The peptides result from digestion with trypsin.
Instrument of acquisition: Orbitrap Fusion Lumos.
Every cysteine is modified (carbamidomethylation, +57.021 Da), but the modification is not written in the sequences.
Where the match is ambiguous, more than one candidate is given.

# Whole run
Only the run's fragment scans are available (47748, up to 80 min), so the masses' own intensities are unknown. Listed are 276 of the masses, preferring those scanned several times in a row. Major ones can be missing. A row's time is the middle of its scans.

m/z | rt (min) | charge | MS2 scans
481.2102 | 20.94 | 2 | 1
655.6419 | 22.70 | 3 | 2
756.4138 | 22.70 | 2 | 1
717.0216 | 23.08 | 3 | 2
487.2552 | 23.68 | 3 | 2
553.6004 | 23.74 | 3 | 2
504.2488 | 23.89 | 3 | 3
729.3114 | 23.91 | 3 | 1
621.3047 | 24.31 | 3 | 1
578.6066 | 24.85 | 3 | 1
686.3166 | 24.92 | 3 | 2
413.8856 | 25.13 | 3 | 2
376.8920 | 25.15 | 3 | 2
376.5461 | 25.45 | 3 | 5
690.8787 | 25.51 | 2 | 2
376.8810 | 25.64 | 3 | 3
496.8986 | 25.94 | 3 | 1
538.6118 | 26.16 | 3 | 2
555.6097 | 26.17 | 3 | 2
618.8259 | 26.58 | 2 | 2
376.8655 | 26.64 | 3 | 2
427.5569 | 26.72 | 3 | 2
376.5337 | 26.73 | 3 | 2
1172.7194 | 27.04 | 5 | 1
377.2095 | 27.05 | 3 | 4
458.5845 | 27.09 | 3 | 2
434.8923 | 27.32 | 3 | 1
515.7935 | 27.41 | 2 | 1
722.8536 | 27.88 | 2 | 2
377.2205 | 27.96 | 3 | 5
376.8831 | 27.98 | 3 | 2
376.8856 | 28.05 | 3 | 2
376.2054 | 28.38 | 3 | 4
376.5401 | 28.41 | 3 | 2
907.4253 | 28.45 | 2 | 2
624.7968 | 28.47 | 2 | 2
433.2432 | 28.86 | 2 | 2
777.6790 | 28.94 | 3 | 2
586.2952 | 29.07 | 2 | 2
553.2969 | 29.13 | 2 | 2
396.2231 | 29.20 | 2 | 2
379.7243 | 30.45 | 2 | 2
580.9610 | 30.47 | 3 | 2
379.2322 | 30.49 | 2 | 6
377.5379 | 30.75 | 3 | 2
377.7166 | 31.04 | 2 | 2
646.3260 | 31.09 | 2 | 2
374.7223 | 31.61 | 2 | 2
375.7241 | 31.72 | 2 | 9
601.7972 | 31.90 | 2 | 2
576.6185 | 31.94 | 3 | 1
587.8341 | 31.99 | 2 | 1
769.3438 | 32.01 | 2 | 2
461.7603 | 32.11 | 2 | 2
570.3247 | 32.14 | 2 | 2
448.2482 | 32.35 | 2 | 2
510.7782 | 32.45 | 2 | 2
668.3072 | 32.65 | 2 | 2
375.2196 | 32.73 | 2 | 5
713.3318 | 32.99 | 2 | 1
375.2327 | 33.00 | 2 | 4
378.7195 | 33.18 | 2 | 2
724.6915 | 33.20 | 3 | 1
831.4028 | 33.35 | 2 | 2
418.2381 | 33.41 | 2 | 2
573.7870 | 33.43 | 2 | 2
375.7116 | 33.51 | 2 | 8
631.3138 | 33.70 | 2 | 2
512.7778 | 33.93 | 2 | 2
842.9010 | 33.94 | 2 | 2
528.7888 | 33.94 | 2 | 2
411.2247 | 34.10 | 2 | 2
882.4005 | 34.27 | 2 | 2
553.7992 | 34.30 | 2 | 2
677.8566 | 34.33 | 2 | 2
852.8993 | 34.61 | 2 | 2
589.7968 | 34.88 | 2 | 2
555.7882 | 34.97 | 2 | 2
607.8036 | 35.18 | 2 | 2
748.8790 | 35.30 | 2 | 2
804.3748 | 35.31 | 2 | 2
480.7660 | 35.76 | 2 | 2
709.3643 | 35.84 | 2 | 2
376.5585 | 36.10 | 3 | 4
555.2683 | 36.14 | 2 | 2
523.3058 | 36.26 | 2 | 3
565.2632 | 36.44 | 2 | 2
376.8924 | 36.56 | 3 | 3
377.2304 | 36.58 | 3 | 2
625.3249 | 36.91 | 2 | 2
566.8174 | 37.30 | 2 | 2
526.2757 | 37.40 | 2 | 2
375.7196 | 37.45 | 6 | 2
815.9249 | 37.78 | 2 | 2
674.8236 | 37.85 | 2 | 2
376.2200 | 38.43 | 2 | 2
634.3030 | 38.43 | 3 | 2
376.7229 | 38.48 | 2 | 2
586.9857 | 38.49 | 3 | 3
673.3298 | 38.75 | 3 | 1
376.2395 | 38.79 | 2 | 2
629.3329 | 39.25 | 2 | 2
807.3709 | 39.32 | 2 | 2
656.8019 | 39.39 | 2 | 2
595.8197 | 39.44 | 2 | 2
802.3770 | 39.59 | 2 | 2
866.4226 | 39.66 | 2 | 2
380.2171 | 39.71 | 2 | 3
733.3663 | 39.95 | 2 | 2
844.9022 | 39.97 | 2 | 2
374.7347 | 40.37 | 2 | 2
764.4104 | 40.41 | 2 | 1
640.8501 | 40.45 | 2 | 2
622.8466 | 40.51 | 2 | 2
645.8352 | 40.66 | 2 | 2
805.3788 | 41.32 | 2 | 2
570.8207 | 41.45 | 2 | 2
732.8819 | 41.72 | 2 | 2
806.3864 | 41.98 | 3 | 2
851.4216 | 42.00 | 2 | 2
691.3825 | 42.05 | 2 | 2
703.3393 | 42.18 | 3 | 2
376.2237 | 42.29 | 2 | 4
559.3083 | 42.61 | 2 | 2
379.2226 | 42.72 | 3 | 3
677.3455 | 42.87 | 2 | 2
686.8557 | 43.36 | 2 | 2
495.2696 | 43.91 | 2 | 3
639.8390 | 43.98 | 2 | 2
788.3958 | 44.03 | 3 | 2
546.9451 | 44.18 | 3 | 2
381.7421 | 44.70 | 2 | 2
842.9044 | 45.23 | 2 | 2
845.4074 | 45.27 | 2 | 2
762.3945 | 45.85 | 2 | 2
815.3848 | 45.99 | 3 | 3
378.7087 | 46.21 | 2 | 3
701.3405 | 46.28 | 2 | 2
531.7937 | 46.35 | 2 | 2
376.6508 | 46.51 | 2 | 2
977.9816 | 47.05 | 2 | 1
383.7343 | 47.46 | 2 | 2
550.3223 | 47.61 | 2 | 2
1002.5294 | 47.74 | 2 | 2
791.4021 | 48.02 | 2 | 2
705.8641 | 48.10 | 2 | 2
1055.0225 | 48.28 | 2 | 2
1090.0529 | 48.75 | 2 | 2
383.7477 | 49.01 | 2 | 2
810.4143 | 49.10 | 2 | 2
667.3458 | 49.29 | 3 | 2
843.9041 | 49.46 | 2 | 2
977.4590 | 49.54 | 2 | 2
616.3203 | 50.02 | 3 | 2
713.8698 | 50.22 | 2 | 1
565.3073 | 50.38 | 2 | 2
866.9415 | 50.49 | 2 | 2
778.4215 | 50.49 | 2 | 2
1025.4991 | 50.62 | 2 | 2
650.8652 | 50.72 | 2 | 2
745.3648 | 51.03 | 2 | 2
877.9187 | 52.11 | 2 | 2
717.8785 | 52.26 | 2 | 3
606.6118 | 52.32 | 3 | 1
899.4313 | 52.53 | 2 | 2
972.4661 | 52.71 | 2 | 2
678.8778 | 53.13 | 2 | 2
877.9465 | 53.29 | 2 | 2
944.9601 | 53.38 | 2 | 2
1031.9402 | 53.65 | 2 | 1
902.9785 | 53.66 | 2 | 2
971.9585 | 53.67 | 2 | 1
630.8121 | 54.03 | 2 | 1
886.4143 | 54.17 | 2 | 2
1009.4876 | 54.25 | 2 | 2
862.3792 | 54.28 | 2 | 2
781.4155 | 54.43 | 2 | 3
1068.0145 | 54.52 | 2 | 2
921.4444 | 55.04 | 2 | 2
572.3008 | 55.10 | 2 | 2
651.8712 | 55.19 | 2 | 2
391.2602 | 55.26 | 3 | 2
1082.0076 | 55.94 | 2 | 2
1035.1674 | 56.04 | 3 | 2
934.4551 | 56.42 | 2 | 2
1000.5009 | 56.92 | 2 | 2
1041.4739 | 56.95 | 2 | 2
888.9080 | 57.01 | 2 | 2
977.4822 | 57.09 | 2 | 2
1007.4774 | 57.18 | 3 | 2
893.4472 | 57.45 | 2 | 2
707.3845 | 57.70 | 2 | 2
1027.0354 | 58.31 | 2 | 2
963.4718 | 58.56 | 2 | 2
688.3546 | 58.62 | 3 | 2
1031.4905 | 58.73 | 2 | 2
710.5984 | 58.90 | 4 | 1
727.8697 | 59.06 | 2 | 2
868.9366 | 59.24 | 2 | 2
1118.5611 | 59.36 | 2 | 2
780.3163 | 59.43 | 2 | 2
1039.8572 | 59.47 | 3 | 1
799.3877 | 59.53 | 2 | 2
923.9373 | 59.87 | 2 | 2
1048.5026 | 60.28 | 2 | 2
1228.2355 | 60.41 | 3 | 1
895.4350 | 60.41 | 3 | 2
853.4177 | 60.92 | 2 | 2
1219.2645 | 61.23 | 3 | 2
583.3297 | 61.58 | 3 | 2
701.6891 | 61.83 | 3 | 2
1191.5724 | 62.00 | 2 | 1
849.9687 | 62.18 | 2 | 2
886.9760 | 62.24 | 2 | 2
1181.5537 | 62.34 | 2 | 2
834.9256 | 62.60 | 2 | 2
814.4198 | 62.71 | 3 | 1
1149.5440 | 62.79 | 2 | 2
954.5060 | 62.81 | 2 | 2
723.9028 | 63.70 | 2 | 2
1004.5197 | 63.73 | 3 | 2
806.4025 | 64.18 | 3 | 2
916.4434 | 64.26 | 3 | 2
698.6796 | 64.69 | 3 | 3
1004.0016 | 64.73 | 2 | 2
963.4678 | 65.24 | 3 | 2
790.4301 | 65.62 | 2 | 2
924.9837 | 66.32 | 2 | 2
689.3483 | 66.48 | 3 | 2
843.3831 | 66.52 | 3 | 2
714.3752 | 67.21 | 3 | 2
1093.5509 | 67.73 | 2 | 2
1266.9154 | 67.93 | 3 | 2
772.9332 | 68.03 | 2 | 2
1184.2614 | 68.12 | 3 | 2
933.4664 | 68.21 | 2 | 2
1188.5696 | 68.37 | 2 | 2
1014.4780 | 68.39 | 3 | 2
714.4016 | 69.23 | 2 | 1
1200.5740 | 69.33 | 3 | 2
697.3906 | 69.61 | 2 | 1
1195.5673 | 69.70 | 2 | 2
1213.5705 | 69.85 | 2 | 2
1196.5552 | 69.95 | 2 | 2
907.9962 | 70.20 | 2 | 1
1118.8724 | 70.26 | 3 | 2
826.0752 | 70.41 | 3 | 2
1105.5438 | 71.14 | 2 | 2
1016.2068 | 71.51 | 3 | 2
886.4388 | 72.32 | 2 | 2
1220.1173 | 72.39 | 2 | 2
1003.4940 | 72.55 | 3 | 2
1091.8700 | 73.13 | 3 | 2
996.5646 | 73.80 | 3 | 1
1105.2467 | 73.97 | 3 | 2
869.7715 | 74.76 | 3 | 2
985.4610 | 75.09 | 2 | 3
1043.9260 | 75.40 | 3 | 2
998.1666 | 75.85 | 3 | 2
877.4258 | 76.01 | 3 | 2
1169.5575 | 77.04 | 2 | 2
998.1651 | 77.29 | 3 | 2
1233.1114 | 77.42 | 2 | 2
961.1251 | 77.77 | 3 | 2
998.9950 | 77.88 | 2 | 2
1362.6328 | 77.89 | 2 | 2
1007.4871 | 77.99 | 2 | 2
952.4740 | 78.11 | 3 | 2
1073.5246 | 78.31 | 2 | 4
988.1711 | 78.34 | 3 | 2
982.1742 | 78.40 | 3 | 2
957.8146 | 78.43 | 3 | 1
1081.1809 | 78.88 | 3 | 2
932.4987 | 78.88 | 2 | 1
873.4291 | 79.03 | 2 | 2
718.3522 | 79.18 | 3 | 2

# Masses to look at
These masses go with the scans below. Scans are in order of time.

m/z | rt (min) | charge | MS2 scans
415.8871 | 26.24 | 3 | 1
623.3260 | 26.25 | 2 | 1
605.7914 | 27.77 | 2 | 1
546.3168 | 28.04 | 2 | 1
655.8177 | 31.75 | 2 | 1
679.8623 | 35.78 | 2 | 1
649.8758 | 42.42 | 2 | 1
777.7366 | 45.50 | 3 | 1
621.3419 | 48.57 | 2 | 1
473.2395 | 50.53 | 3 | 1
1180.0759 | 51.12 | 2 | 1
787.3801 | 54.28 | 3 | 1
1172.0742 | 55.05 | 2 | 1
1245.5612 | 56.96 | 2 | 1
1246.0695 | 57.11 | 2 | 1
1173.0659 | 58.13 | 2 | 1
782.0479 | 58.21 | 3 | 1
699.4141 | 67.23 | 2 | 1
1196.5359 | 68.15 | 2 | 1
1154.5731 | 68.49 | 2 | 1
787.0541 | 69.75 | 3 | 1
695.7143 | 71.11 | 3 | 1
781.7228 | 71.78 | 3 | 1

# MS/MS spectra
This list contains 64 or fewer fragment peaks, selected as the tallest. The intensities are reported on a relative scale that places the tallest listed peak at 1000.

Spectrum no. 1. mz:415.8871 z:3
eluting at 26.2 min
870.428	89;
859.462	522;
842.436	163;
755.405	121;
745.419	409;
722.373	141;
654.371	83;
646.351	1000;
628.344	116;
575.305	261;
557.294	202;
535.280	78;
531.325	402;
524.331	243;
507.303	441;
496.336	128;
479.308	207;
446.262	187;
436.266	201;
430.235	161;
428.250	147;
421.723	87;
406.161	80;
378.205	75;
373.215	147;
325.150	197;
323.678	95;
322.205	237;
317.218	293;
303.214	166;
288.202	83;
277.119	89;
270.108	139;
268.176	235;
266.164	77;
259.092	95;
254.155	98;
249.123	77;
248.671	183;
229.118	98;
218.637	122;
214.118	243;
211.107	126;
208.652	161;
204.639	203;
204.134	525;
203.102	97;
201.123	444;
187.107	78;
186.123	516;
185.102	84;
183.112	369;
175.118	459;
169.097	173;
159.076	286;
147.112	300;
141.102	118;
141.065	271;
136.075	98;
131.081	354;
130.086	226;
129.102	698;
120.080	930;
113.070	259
Peak labels: {"y1 +R": 175.12, "y2 +K": 303.21, "y3++ +I": 208.65, "y4 +D": 531.33, "y4++": 266.16, "y5 +D": 646.35, "y5++": 323.68, "y6 +V": 745.42, "y6++": 373.22, "y7 +N": 859.46, "y7++": 430.24, "b2 +GT": 159.08, "y5-H2O": 628.34, "y7-NH3": 842.44, "y7-NH3++": 421.72, "y9-H2O++": 535.28, "b2-H2O": 141.07, "b3-H2O": 270.11, "a2": 131.08}
Match: GTEVNVDDIKR (confident)

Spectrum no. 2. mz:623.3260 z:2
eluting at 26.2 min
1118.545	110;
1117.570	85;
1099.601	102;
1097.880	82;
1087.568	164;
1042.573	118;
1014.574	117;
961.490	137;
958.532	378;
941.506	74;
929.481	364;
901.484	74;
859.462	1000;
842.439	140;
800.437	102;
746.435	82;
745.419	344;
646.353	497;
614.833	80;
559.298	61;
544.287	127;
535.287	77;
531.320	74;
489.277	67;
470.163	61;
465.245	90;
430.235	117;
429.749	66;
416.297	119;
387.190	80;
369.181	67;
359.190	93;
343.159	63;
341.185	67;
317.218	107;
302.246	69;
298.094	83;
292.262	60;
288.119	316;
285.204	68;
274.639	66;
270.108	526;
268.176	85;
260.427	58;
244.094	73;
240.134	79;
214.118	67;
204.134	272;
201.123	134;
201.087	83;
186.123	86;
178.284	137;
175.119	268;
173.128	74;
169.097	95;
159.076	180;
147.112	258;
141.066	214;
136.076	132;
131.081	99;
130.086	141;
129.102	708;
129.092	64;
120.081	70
The same neutral mass as scan 1, at another charge and at about the same time. Shared peaks include that scan's b2, y1, y4, y5, y6, y7 and y7++.
Peak labels: {"y1 +R": 175.12, "y3 +IK": 416.30, "y4 +D": 531.32, "y5 +D": 646.35, "y6 +V": 745.42, "y7 +N": 859.46, "y7++": 430.24, "y8 +V": 958.53, "y9 +E": 1087.57, "y9++": 544.29, "b2 +GT": 159.08, "b3 +E": 288.12, "b4 +V": 387.19, "y2-H2O": 285.20, "y7-NH3": 842.44, "y8-NH3": 941.51, "y9-H2O++": 535.29, "b2-H2O": 141.07, "b3-H2O": 270.11, "b4-H2O": 369.18, "a2": 131.08, "a4": 359.19, "internal VN-CO": 186.12, "internal VN": 214.12, "internal EVN": 343.16}
Match: GTEVNVDDIKR (confident)

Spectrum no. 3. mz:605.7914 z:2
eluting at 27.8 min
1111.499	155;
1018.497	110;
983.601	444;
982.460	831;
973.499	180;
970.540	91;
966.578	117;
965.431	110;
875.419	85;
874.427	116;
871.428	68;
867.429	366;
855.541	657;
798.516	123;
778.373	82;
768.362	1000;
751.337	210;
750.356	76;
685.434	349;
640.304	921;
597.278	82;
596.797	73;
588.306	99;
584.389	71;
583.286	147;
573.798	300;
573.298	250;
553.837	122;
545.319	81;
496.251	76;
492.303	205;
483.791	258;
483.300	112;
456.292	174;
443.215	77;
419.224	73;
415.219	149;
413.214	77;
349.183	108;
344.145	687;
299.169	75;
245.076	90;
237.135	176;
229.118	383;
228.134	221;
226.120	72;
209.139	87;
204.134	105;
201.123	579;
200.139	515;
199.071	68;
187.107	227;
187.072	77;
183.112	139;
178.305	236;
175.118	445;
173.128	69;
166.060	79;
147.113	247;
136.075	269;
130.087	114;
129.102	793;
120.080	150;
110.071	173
Peak labels: none made
Match: none found

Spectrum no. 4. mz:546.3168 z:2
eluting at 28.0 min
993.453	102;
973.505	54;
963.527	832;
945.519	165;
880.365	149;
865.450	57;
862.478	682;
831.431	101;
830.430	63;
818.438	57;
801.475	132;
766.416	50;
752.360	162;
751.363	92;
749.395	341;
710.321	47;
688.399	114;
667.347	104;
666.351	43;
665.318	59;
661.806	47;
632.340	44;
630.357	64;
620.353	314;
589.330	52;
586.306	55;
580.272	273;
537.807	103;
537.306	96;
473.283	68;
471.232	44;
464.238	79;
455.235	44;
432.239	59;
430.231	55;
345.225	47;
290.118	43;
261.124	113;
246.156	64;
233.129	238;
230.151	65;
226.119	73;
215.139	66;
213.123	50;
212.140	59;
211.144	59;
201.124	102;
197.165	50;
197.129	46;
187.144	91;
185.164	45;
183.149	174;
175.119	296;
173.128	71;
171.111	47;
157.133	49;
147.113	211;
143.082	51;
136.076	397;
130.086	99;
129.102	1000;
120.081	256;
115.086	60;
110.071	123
Peak labels: {"y1 +R": 175.12, "y2 +A": 246.16, "y3 +V": 345.23, "y4 +Q": 473.28, "y5 +F": 620.35, "y6 +E": 749.40, "y7 +L": 862.48, "y8 +T": 963.53, "b2 +KT": 230.15, "y8-H2O": 945.52, "b2-H2O": 212.14, "b2-NH3": 213.12, "parent-H2O++": 537.31, "parent-NH3++": 537.81, "imm. F": 120.08}
Match: KTLEFQVAR (confident)

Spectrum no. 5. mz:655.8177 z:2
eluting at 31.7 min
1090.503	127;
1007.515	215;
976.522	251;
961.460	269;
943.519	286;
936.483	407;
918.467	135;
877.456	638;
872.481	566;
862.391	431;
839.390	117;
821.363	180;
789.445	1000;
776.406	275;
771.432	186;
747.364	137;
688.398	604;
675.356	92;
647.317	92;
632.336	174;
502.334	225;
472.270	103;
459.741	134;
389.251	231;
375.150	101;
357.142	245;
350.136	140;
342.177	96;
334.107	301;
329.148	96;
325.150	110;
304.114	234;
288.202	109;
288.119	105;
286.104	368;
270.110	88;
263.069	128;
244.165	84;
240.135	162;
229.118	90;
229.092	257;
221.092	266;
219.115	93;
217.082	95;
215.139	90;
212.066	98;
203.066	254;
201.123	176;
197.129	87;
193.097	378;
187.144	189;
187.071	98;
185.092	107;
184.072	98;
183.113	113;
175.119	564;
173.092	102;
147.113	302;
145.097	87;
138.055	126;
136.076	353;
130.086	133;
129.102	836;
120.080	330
Peak labels: {"y1 +R": 175.12, "y2 +L": 288.20, "y3 +T": 389.25, "y4 +I": 502.33, "y6 +GE": 688.40, "y7 +T": 789.45, "y8 +M(ox)": 936.48, "y9 +A": 1007.52, "b2 +SD": 203.07, "b3 +T": 304.11, "b4 +A": 375.15, "y7-H2O": 771.43, "y8-CH4SO": 872.48, "y8-H2O": 918.47, "y8-H2O++": 459.74, "y9-CH4SO": 943.52, "b3-H2O": 286.10, "b4-H2O": 357.14, "internal DTA-H2O": 270.11, "internal DTA": 288.12}
Match: SDTAM(ox)TGEITLR (confident)

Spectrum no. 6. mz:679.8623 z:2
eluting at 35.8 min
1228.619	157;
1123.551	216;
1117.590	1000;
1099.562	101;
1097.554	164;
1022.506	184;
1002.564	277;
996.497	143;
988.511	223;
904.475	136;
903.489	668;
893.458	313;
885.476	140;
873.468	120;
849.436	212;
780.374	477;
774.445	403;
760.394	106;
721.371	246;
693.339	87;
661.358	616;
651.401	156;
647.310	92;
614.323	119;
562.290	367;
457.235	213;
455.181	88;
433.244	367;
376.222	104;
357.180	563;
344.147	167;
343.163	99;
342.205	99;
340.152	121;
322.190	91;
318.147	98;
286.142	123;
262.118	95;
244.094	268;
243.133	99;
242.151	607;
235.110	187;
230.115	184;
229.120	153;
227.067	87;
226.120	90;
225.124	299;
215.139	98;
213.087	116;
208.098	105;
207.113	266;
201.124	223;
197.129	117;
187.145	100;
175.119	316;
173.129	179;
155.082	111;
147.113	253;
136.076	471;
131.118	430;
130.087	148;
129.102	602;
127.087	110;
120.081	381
Peak labels: {"y1 +K": 147.11, "y4 +SAA": 376.22, "y5 +G": 433.24, "y6 +E": 562.29, "y7 +V": 661.36, "y8 +I": 774.45, "y9 +E": 903.49, "y10 +V": 1002.56, "y11 +D": 1117.59, "b2 +LQ": 242.15, "b3 +D": 357.18, "y1-H2O": 129.10, "y1-NH3": 130.09, "y2-NH3": 201.12, "y9-H2O": 885.48, "y11-H2O": 1099.56, "y12-NH3": 1228.62, "y12-H2O++": 614.32, "b2-NH3": 225.12, "b3-NH3": 340.15, "internal VE": 229.12, "internal SAA": 230.12, "internal QD": 244.09, "internal VEG": 286.14, "internal VEI": 342.21, "internal QDV": 343.16, "internal DVE": 344.15, "internal DVEI": 457.24}
Match: LQDVEIVEGSAAK (confident)

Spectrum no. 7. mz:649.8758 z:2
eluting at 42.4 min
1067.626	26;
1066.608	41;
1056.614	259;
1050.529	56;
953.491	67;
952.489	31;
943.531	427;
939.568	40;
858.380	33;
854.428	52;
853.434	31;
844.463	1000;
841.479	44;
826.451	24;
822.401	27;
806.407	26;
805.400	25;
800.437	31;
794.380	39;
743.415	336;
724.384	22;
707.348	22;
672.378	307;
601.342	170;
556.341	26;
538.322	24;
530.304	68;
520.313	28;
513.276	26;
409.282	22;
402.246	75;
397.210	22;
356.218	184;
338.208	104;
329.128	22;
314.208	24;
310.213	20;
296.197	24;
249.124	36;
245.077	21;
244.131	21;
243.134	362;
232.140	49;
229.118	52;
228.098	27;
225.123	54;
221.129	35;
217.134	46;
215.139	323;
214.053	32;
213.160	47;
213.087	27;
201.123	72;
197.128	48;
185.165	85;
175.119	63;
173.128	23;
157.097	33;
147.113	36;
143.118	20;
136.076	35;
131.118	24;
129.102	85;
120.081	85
Peak labels: {"y1 +R": 175.12, "y2 +G": 232.14, "y4 +GI": 402.25, "y5 +Q": 530.30, "y6 +A": 601.34, "y7 +A": 672.38, "y8 +A": 743.42, "y9 +T": 844.46, "y10 +V": 943.53, "y11 +I": 1056.61, "b2 +EI": 243.13, "b3 +I": 356.22, "y5-NH3": 513.28, "y9-H2O": 826.45, "b2-H2O": 225.12, "b3-H2O": 338.21, "b5-H2O": 538.32, "a2": 215.14, "internal VT-CO": 173.13, "internal IV-CO": 185.17, "internal VT": 201.12, "internal IV": 213.16, "internal TAA": 244.13, "internal IVT-H2O": 296.20, "internal IVT": 314.21}
Match: EIIVTAAAQGIGR (confident)

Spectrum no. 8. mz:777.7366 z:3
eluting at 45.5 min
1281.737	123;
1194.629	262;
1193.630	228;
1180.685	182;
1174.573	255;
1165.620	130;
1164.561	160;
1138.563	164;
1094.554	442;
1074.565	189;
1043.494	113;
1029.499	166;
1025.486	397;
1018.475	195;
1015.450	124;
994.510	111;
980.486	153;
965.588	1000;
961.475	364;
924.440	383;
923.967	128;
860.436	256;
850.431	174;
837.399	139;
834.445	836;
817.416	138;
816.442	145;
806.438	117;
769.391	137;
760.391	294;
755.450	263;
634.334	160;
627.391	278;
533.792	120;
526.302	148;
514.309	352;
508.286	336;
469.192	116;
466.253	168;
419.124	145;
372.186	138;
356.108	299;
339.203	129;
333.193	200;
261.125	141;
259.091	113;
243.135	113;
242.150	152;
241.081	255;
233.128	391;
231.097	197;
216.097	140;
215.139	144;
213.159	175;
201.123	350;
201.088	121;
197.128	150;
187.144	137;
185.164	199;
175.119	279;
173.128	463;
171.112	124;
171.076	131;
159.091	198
Peak labels: {"y3++ +LIK": 187.14, "y7": 837.40, "y8 +S": 924.44, "y9 +T": 1025.49, "y10 +L": 1138.56, "b2 +SI": 201.12, "b5 +AVH": 508.29, "b8 +PTQ": 834.45, "b9++ +P": 466.25, "b10 +Y": 1094.55, "b11 +V": 1193.63, "y8-CH4SO": 860.44, "y10-CH4SO": 1074.57, "b8-H2O": 816.44, "b8-NH3": 817.42, "a2": 173.13, "b11 13C": 1194.63}
Match: SIAVHPTQPYVLTSSDDM(ox)LIK (confident)

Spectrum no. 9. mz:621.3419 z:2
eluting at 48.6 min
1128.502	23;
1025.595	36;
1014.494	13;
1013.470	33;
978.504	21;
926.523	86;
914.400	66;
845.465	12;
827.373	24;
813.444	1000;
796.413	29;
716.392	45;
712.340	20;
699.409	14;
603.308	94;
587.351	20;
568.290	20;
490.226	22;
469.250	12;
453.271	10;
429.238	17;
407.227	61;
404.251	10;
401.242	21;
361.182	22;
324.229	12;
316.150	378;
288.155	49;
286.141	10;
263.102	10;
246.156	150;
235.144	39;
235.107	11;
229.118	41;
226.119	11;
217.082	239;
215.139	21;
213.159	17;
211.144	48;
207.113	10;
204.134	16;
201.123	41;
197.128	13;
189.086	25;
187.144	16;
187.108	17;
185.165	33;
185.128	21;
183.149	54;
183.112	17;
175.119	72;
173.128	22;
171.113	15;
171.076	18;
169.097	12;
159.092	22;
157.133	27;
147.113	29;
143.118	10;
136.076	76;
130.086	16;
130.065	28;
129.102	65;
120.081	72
Peak labels: {"y1 +R": 175.12, "y2 +A": 246.16, "y3 +D": 361.18, "y4 +E": 490.23, "y5 +I": 603.31, "y6 +I": 716.39, "y7 +P": 813.44, "y7++": 407.23, "y8 +I": 926.52, "y9 +V": 1025.60, "b2 +TN(deam)": 217.08, "b3 +V": 316.15, "b4 +I": 429.24, "y7-NH3": 796.41, "b9-H2O": 978.50, "a2": 189.09, "a3": 288.16, "a4": 401.24, "internal IP-CO": 183.15, "internal VI-CO": 185.17, "internal IP": 211.14, "internal VI": 213.16, "internal IPI": 324.23, "internal PIIE": 453.27}
Match: TN(deam)VIPIIEDAR (confident)

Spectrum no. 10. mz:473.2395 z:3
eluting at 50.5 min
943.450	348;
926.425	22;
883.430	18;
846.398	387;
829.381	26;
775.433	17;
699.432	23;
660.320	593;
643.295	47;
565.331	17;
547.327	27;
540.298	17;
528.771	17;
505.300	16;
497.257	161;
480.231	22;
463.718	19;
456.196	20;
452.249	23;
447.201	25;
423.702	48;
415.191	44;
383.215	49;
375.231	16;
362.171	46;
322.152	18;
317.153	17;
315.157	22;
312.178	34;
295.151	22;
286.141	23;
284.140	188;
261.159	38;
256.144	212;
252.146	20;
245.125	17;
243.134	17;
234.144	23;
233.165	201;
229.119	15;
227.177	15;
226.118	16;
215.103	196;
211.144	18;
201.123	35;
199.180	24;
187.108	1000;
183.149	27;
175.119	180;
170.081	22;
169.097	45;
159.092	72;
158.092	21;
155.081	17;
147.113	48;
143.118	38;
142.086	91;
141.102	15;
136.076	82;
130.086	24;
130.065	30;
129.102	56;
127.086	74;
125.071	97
Peak labels: {"y1 +R": 175.12, "y2 +H": 312.18, "y3 +A": 383.22, "y4 +N": 497.26, "y5 +Y": 660.32, "y6 +W": 846.40, "y6++": 423.70, "y7 +P": 943.45, "y8++ +L": 528.77, "b2 +DV": 215.10, "b3 +F": 362.17, "y1-NH3": 158.09, "y2-NH3": 295.15, "y4-NH3": 480.23, "y5-NH3": 643.30, "y5-NH3++": 322.15, "y6-NH3": 829.38, "y6-NH3++": 415.19, "y7-NH3": 926.43, "y7-NH3++": 463.72, "a2": 187.11, "internal LP-CO": 183.15, "internal LP": 211.14, "internal FL-CO": 233.17, "internal PW-CO": 256.14, "internal FL": 261.16, "internal PW": 284.14, "internal PWY": 447.20, "imm. Y": 136.08, "imm. W": 159.09}
Match: DVFLPWYNAHR (confident)

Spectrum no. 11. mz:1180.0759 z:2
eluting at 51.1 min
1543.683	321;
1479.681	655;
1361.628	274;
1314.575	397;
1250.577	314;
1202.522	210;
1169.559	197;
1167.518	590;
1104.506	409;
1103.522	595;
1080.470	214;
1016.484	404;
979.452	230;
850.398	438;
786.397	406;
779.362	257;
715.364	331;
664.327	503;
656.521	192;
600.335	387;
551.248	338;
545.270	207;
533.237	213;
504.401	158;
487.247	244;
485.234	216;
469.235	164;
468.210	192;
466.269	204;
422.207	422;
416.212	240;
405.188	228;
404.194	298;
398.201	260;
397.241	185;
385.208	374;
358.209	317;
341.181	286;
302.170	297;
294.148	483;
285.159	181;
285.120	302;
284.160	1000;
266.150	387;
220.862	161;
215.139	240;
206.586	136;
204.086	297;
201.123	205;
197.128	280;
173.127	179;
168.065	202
Peak labels: {"y2 +M(ox)K": 294.15, "y3 +Q": 422.21, "y4 +E": 551.25, "y5 +L": 664.33, "y6 +D": 779.36, "y7 +A": 850.40, "y8 +E": 979.45, "y9 +T": 1080.47, "y10 +S": 1167.52, "y11 +F": 1314.58, "y13 +TQ": 1543.68, "b2 +LT": 215.14, "b3 +S": 302.17, "y3-CH4SO": 358.21, "y3-H2O": 404.19, "y3-NH3": 405.19, "y4-CH4SO": 487.25, "y4-H2O": 533.24, "y5-CH4SO": 600.34, "y6-CH4SO": 715.36, "y7-CH4SO": 786.40, "y9-CH4SO": 1016.48, "y10-CH4SO": 1103.52, "b2-H2O": 197.13, "b3-H2O": 284.16, "b4-H2O": 397.24, "internal SL-CO": 173.13, "internal SL": 201.12, "internal SLTN": 416.21}
Match: LTSLTNSVTQFSTEADLEQM(ox)K (confident)

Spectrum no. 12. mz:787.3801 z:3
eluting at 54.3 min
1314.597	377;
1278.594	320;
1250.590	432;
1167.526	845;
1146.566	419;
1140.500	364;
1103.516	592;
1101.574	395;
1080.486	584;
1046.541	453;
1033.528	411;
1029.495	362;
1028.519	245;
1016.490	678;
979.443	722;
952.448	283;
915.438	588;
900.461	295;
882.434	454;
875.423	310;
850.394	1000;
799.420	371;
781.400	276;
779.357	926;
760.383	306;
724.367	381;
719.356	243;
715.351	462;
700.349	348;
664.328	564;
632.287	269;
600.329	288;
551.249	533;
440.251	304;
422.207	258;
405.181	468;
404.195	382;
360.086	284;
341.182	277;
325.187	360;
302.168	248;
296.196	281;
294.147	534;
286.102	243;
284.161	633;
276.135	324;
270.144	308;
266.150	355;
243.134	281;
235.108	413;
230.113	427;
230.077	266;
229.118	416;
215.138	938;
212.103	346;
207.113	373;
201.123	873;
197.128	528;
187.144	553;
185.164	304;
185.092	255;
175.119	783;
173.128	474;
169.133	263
Compared with scan 11, this peptide measures about 0.98 Da heavier. Recurring here: that scan's y4, y5, y6, y7, y8, y9, y10 and y11.
Peak labels: {"y2 +M(ox)K": 294.15, "y3 +Q": 422.21, "y4 +E": 551.25, "y5 +L": 664.33, "y6 +D": 779.36, "y7 +A": 850.39, "y8 +E": 979.44, "y9 +T": 1080.49, "y10 +S": 1167.53, "y11 +F": 1314.60, "b2 +LT": 215.14, "b3 +S": 302.17, "b10": 1046.54, "y2-H2O": 276.14, "y3-H2O": 404.20, "y3-NH3": 405.18, "y8-CH4SO": 915.44, "y9-CH4SO": 1016.49, "y10-CH4SO": 1103.52, "y11-CH4SO": 1250.59, "b2-H2O": 197.13, "b3-H2O": 284.16, "b7-H2O": 700.35, "b8-H2O": 799.42, "b9-H2O": 900.46, "b10-H2O": 1028.52, "b10-NH3": 1029.50, "a2": 187.14, "internal SL-CO": 173.13, "internal SL": 201.12, "internal FS-CO": 207.11, "internal TQ-H2O": 212.10, "internal DL": 229.12, "internal TQ": 230.11, "internal FS": 235.11, "internal LE": 243.13}
Match: LTSLTN(deam)SVTQFSTEADLEQM(ox)K (fairly confident)

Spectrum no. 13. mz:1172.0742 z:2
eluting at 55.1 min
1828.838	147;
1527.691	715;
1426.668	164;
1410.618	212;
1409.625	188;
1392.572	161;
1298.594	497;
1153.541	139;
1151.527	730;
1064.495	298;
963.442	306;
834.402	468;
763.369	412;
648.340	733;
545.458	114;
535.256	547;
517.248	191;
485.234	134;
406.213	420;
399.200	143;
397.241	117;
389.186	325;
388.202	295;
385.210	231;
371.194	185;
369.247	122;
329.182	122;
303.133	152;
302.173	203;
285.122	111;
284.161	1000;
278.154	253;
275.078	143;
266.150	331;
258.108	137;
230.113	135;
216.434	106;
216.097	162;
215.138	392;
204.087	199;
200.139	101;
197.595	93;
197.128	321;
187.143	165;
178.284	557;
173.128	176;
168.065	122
Compared with scan 11, the neutral mass is about 16.00 Da lighter. The peaks in common include scan 11's b2 and b3. Moved by the same mass: scan 11's y3 to 406.21, y4 to 535.26, y6 to 763.37, y7 to 834.40, y8 to 963.44.
Peak labels: {"y2 +MK": 278.15, "y3 +Q": 406.21, "y4 +E": 535.26, "y5 +L": 648.34, "y6 +D": 763.37, "y7 +A": 834.40, "y8 +E": 963.44, "y9 +T": 1064.50, "y10 +S": 1151.53, "y11 +F": 1298.59, "y12 +Q": 1426.67, "y13 +T": 1527.69, "b2 +LT": 215.14, "b3 +S": 302.17, "y3-H2O": 388.20, "y3-NH3": 389.19, "y4-H2O": 517.25, "y12-NH3": 1409.63, "b2-H2O": 197.13, "b3-H2O": 284.16, "b4-H2O": 397.24, "a2": 187.14, "internal TN": 216.10, "internal TQ": 230.11, "internal EQ": 258.11, "internal TNS-H2O": 285.12, "internal TNS": 303.13, "internal LTN": 329.18, "internal LEQ": 371.19, "y12-NH3 13C": 1410.62}
Match: LTSLTNSVTQFSTEADLEQMK (confident)

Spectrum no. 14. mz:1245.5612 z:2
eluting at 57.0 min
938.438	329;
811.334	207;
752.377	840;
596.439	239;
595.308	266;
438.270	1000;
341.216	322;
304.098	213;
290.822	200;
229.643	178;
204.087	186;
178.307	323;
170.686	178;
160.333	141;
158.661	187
Peak labels: {"y3 +PPK": 341.22, "y4 +P": 438.27, "y7 +GPC": 752.38, "y9 +AD": 938.44, "b8": 811.33}
Match: GSSYMGDIALDDLDVADGPCPPPK (tentative)

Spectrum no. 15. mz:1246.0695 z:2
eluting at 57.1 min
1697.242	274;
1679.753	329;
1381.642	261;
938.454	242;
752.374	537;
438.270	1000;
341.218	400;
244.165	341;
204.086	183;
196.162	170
Peak labels: {"y2 +PK": 244.17, "y3 +P": 341.22, "y4 +P": 438.27, "y7 +GPC": 752.37}
Match: GSSYMGDIALDDLDVADGPCPPPK isolated at M+1 (tentative)

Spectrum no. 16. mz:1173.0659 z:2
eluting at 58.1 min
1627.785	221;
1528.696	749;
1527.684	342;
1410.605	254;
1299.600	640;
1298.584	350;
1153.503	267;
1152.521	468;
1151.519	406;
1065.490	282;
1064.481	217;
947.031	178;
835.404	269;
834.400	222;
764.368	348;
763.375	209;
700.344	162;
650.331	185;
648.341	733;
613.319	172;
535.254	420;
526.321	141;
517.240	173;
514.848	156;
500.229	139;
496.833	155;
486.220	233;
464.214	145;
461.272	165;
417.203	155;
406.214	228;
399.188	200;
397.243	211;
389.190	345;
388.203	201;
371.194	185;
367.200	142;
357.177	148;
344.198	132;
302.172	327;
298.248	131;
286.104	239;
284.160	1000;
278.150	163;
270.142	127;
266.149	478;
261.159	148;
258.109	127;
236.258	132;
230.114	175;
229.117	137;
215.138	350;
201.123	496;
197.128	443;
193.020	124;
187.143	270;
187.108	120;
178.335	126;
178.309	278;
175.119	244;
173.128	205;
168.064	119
Peak labels: {"y2 +MK": 278.15, "y3 +Q": 406.21, "y4 +E": 535.25, "y5 +L": 648.34, "y6 +D": 763.38, "y7 +A": 834.40, "y9 +TE": 1064.48, "y10 +S": 1151.52, "y11 +F": 1298.58, "y13 +TQ": 1527.68, "y13++": 764.37, "y19++": 1065.49, "b2 +LT": 215.14, "b3 +S": 302.17, "y3-H2O": 388.20, "y3-NH3": 389.19, "y4-H2O": 517.24, "b2-H2O": 197.13, "b3-H2O": 284.16, "b4-H2O": 397.24, "b6-H2O": 613.32, "b7-H2O": 700.34, "a2": 187.14, "internal SL-CO": 173.13, "internal SV": 187.11, "internal SL": 201.12, "internal DL": 229.12, "internal TQ": 230.11, "internal EQ": 258.11, "internal LEQ": 371.19, "internal TQFS": 464.21, "internal DLEQ": 486.22, "y7 13C": 835.40, "y10 13C": 1152.52, "y13 13C": 1528.70}
Match: LTSLTN(deam)SVTQFSTEADLEQMK isolated at M+1 (tentative); LTSLTNSVTQ(deam)FSTEADLEQMK isolated at M+1 (doubtful)

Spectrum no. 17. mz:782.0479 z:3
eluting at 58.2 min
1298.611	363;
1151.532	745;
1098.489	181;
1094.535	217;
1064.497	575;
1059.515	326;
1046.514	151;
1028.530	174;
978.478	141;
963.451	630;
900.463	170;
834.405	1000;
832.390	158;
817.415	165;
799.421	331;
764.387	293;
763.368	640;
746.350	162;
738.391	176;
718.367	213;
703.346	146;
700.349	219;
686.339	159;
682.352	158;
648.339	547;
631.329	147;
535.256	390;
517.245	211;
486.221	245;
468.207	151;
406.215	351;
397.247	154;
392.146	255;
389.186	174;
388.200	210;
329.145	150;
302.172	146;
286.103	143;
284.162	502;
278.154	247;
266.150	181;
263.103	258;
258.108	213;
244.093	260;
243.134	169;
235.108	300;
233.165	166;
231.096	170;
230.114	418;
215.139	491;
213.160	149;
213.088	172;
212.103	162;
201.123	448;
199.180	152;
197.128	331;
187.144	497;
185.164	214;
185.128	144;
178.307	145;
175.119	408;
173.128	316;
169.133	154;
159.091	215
Compared with scan 13, the neutral mass is about 0.99 Da heavier. Shared peaks include that scan's y4, y5, y6, y7, y8, y9, y10 and y11.
Peak labels: {"y2 +MK": 278.15, "y3 +Q": 406.22, "y4 +E": 535.26, "y5 +L": 648.34, "y6 +D": 763.37, "y7 +A": 834.41, "y8 +E": 963.45, "y9 +T": 1064.50, "y10 +S": 1151.53, "y11 +F": 1298.61, "b2 +LT": 215.14, "b3 +S": 302.17, "b6 +LTN(deam)": 631.33, "b7 +S": 718.37, "y3-H2O": 388.20, "y3-NH3": 389.19, "y4-H2O": 517.25, "y6-NH3": 746.35, "b2-H2O": 197.13, "b3-H2O": 284.16, "b4-H2O": 397.25, "b7-H2O": 700.35, "b8-H2O": 799.42, "b9-H2O": 900.46, "b10-H2O": 1028.53, "a2": 187.14, "internal SL-CO": 173.13, "internal SL": 201.12, "internal TQ-H2O": 212.10, "internal TQ": 230.11, "internal FS": 235.11, "internal LE": 243.13, "internal EQ": 258.11, "internal DLEQ": 486.22}
Match: LTSLTN(deam)SVTQFSTEADLEQMK (fairly confident)

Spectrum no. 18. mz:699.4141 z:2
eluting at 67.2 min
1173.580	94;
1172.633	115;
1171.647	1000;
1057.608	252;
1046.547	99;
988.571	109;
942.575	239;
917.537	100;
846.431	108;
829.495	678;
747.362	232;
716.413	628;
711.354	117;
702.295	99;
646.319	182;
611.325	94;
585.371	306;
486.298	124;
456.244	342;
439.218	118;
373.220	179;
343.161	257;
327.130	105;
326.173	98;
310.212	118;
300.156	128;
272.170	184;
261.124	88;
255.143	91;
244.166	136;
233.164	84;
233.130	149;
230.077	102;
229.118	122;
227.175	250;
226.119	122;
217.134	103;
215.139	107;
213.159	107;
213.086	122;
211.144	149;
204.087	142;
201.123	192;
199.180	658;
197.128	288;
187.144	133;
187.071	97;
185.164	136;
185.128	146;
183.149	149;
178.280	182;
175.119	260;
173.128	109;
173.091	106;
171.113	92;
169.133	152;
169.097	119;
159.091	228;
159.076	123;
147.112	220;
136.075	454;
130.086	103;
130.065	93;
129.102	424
Peak labels: {"y1 +R": 175.12, "y2 +P": 272.17, "y3 +T": 373.22, "y4 +L": 486.30, "y5 +V": 585.37, "y6 +M": 716.41, "y7 +L": 829.50, "y8 +L": 942.58, "y9 +D": 1057.61, "y10 +N": 1171.65, "b2 +LI": 227.18, "b4 +ND": 456.24, "y2-NH3": 255.14, "b4-NH3": 439.22, "a2": 199.18, "internal VL-CO": 185.16, "internal LT-CO": 187.14, "internal LT-H2O": 197.13, "internal DL-CO": 201.12, "internal VL": 213.16, "internal LT": 215.14, "internal DL": 229.12, "internal ND": 230.08, "internal IND": 343.16}
Match: LINDLLMVLTPR (confident)

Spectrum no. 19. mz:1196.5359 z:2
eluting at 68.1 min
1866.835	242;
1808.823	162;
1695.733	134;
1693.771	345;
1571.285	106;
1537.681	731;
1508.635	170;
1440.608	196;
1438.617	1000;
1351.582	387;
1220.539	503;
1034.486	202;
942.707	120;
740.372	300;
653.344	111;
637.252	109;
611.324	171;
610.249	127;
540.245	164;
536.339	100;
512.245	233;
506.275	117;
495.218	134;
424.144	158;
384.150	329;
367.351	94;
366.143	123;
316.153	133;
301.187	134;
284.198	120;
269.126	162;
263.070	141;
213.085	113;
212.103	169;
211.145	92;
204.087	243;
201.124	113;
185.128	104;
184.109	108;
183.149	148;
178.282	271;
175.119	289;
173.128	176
Peak labels: {"y1 +R": 175.12, "y4 +MIS": 506.28, "y5 +F": 653.34, "y8 +YM(ox)A": 1034.49, "y10 +GE": 1220.54, "y11 +M": 1351.58, "y12 +S": 1438.62, "y13 +V": 1537.68, "y15 +GV": 1693.77, "b2 +TV": 201.12, "b3 +D": 316.15, "a2": 173.13, "internal PN-CO": 184.11, "internal PN": 212.10, "internal DP": 213.09, "internal PNG": 269.13, "internal DPNG": 384.15}
Match: TVDPNGDGVVSMGEYM(ox)AFMISR (fairly confident)

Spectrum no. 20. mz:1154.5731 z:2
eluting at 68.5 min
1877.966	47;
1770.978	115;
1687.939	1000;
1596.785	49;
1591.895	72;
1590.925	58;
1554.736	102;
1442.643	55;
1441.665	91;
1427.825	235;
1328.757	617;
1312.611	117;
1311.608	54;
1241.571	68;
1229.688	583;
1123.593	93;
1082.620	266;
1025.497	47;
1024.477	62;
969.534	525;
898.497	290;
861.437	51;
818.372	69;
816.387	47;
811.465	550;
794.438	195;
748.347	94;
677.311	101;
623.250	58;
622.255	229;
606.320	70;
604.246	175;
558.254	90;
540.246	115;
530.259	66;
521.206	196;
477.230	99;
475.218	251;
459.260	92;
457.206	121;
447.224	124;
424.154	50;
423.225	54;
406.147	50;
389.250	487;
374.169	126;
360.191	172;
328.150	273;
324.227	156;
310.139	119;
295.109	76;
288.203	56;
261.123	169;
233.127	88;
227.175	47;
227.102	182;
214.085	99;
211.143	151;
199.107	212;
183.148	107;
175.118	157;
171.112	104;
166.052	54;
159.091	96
Peak labels: {"y4": 477.23, "y6 +AE": 677.31, "y7 +A": 748.35, "y8 +L": 861.44, "y12": 1311.61, "imm. W": 159.09}
Match: WGSTPLLLEASEYLAAESNEK (fairly confident)

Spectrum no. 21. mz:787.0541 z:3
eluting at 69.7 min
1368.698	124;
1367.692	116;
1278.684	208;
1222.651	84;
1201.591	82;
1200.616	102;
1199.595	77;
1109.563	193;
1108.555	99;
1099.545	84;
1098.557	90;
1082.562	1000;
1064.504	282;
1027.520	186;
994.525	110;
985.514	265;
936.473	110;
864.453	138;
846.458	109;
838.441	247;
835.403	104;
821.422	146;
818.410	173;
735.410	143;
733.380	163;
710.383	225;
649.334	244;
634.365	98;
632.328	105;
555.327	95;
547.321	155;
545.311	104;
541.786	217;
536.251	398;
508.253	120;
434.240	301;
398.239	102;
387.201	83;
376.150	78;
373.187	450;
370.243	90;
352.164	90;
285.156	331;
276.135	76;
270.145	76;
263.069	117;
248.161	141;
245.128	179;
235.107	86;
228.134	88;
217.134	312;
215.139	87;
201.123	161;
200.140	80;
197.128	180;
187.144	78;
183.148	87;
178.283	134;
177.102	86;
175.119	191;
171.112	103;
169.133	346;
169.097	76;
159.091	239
Peak labels: {"y1 +R": 175.12, "y6": 634.37, "y7 +T": 735.41, "y8 +E": 864.45, "y9 +Y": 1027.52, "y10 +A": 1098.56, "y11 +T": 1199.60, "y13 +PA": 1367.69, "b2 +DM(ox)": 263.07, "b3 +I": 376.15, "y13 13C": 1368.70}
Match: DM(ox)IDSLSLTPATAYETFAAVAR (fairly confident)

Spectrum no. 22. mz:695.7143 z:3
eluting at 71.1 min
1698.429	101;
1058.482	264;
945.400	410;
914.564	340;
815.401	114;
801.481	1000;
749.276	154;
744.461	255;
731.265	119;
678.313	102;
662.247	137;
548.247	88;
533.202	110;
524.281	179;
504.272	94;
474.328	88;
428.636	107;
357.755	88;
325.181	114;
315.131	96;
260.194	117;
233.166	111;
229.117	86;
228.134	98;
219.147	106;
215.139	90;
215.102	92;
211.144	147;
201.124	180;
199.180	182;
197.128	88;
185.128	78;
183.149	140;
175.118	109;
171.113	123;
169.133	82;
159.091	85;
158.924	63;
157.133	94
Peak labels: {"y2 +LK": 260.19, "y4 +TL": 474.33, "y8": 744.46, "y9 +G": 801.48, "y10 +L": 914.56, "b3 +N(deam)AQ": 315.13, "b5 +M(ox)A": 533.20, "b6 +E": 662.25, "b7 +S": 749.28, "b9 +PV": 945.40, "b10 +L": 1058.48, "b7-H2O": 731.27, "internal PV-CO": 169.13, "internal LG": 171.11, "internal PV": 197.13, "internal TL": 215.14, "internal LGG": 228.13}
Match: N(deam)AQM(ox)AESPVLLLGGAAATLLK (fairly confident)

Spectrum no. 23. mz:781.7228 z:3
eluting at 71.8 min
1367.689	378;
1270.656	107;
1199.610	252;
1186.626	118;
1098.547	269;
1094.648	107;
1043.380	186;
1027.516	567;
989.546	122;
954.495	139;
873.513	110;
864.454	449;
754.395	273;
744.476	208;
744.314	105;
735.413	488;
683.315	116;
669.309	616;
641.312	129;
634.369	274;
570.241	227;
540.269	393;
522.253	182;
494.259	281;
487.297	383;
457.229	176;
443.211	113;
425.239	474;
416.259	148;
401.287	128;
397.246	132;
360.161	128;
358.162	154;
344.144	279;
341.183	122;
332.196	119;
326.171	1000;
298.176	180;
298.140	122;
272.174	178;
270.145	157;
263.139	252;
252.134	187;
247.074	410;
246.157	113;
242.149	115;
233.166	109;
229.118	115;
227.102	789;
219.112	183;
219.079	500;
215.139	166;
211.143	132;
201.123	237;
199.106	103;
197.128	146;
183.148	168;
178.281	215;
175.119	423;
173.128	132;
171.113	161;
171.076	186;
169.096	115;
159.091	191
Compared with scan 21, the neutral mass is about 15.99 Da lighter. Shared peaks include scan 21's y1, y6, y7, y8, y9, y10, y11 and y13. Shifted by that mass: scan 21's b2 to 247.07, b3 to 360.16.
Peak labels: {"y1 +R": 175.12, "y2 +A": 246.16, "y4 +AV": 416.26, "y5 +A": 487.30, "y6 +F": 634.37, "y7 +T": 735.41, "y8 +E": 864.45, "y9 +Y": 1027.52, "y10 +A": 1098.55, "y11 +T": 1199.61, "y12 +A": 1270.66, "y13 +P": 1367.69, "b2 +DM": 247.07, "b3 +I": 360.16, "b7-H2O": 744.31, "a2": 219.08, "internal AAV": 242.15, "internal TPA-H2O": 252.13, "internal TPA": 270.15, "internal PATA": 341.18}
Match: DMIDSLSLTPATAYETFAAVAR (confident)

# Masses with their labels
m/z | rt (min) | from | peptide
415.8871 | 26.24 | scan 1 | GTEVNVDDIKR
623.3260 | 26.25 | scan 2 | GTEVNVDDIKR
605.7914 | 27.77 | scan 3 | unknown
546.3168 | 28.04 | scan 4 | KTLEFQVAR
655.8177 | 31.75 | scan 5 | SDTAM(ox)TGEITLR
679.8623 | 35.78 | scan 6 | LQDVEIVEGSAAK
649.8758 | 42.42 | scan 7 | EIIVTAAAQGIGR
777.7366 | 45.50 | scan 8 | SIAVHPTQPYVLTSSDDM(ox)LIK
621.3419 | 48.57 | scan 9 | TN(deam)VIPIIEDAR
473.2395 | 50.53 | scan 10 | DVFLPWYNAHR
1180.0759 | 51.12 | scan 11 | LTSLTNSVTQFSTEADLEQM(ox)K
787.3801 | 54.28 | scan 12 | LTSLTN(deam)SVTQFSTEADLEQM(ox)K
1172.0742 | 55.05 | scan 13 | LTSLTNSVTQFSTEADLEQMK
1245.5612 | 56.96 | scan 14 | GSSYMGDIALDDLDVADGPCPPPK (uncertain)
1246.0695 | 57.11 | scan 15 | GSSYMGDIALDDLDVADGPCPPPK isolated at M+1 (uncertain)
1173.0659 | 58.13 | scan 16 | LTSLTN(deam)SVTQFSTEADLEQMK isolated at M+1 (uncertain)
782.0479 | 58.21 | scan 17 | LTSLTN(deam)SVTQFSTEADLEQMK
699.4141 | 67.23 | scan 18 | LINDLLMVLTPR
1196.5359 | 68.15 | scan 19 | TVDPNGDGVVSMGEYM(ox)AFMISR
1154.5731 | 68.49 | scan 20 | WGSTPLLLEASEYLAAESNEK
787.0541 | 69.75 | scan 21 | DM(ox)IDSLSLTPATAYETFAAVAR
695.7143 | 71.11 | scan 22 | N(deam)AQM(ox)AESPVLLLGGAAATLLK
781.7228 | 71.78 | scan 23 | DMIDSLSLTPATAYETFAAVAR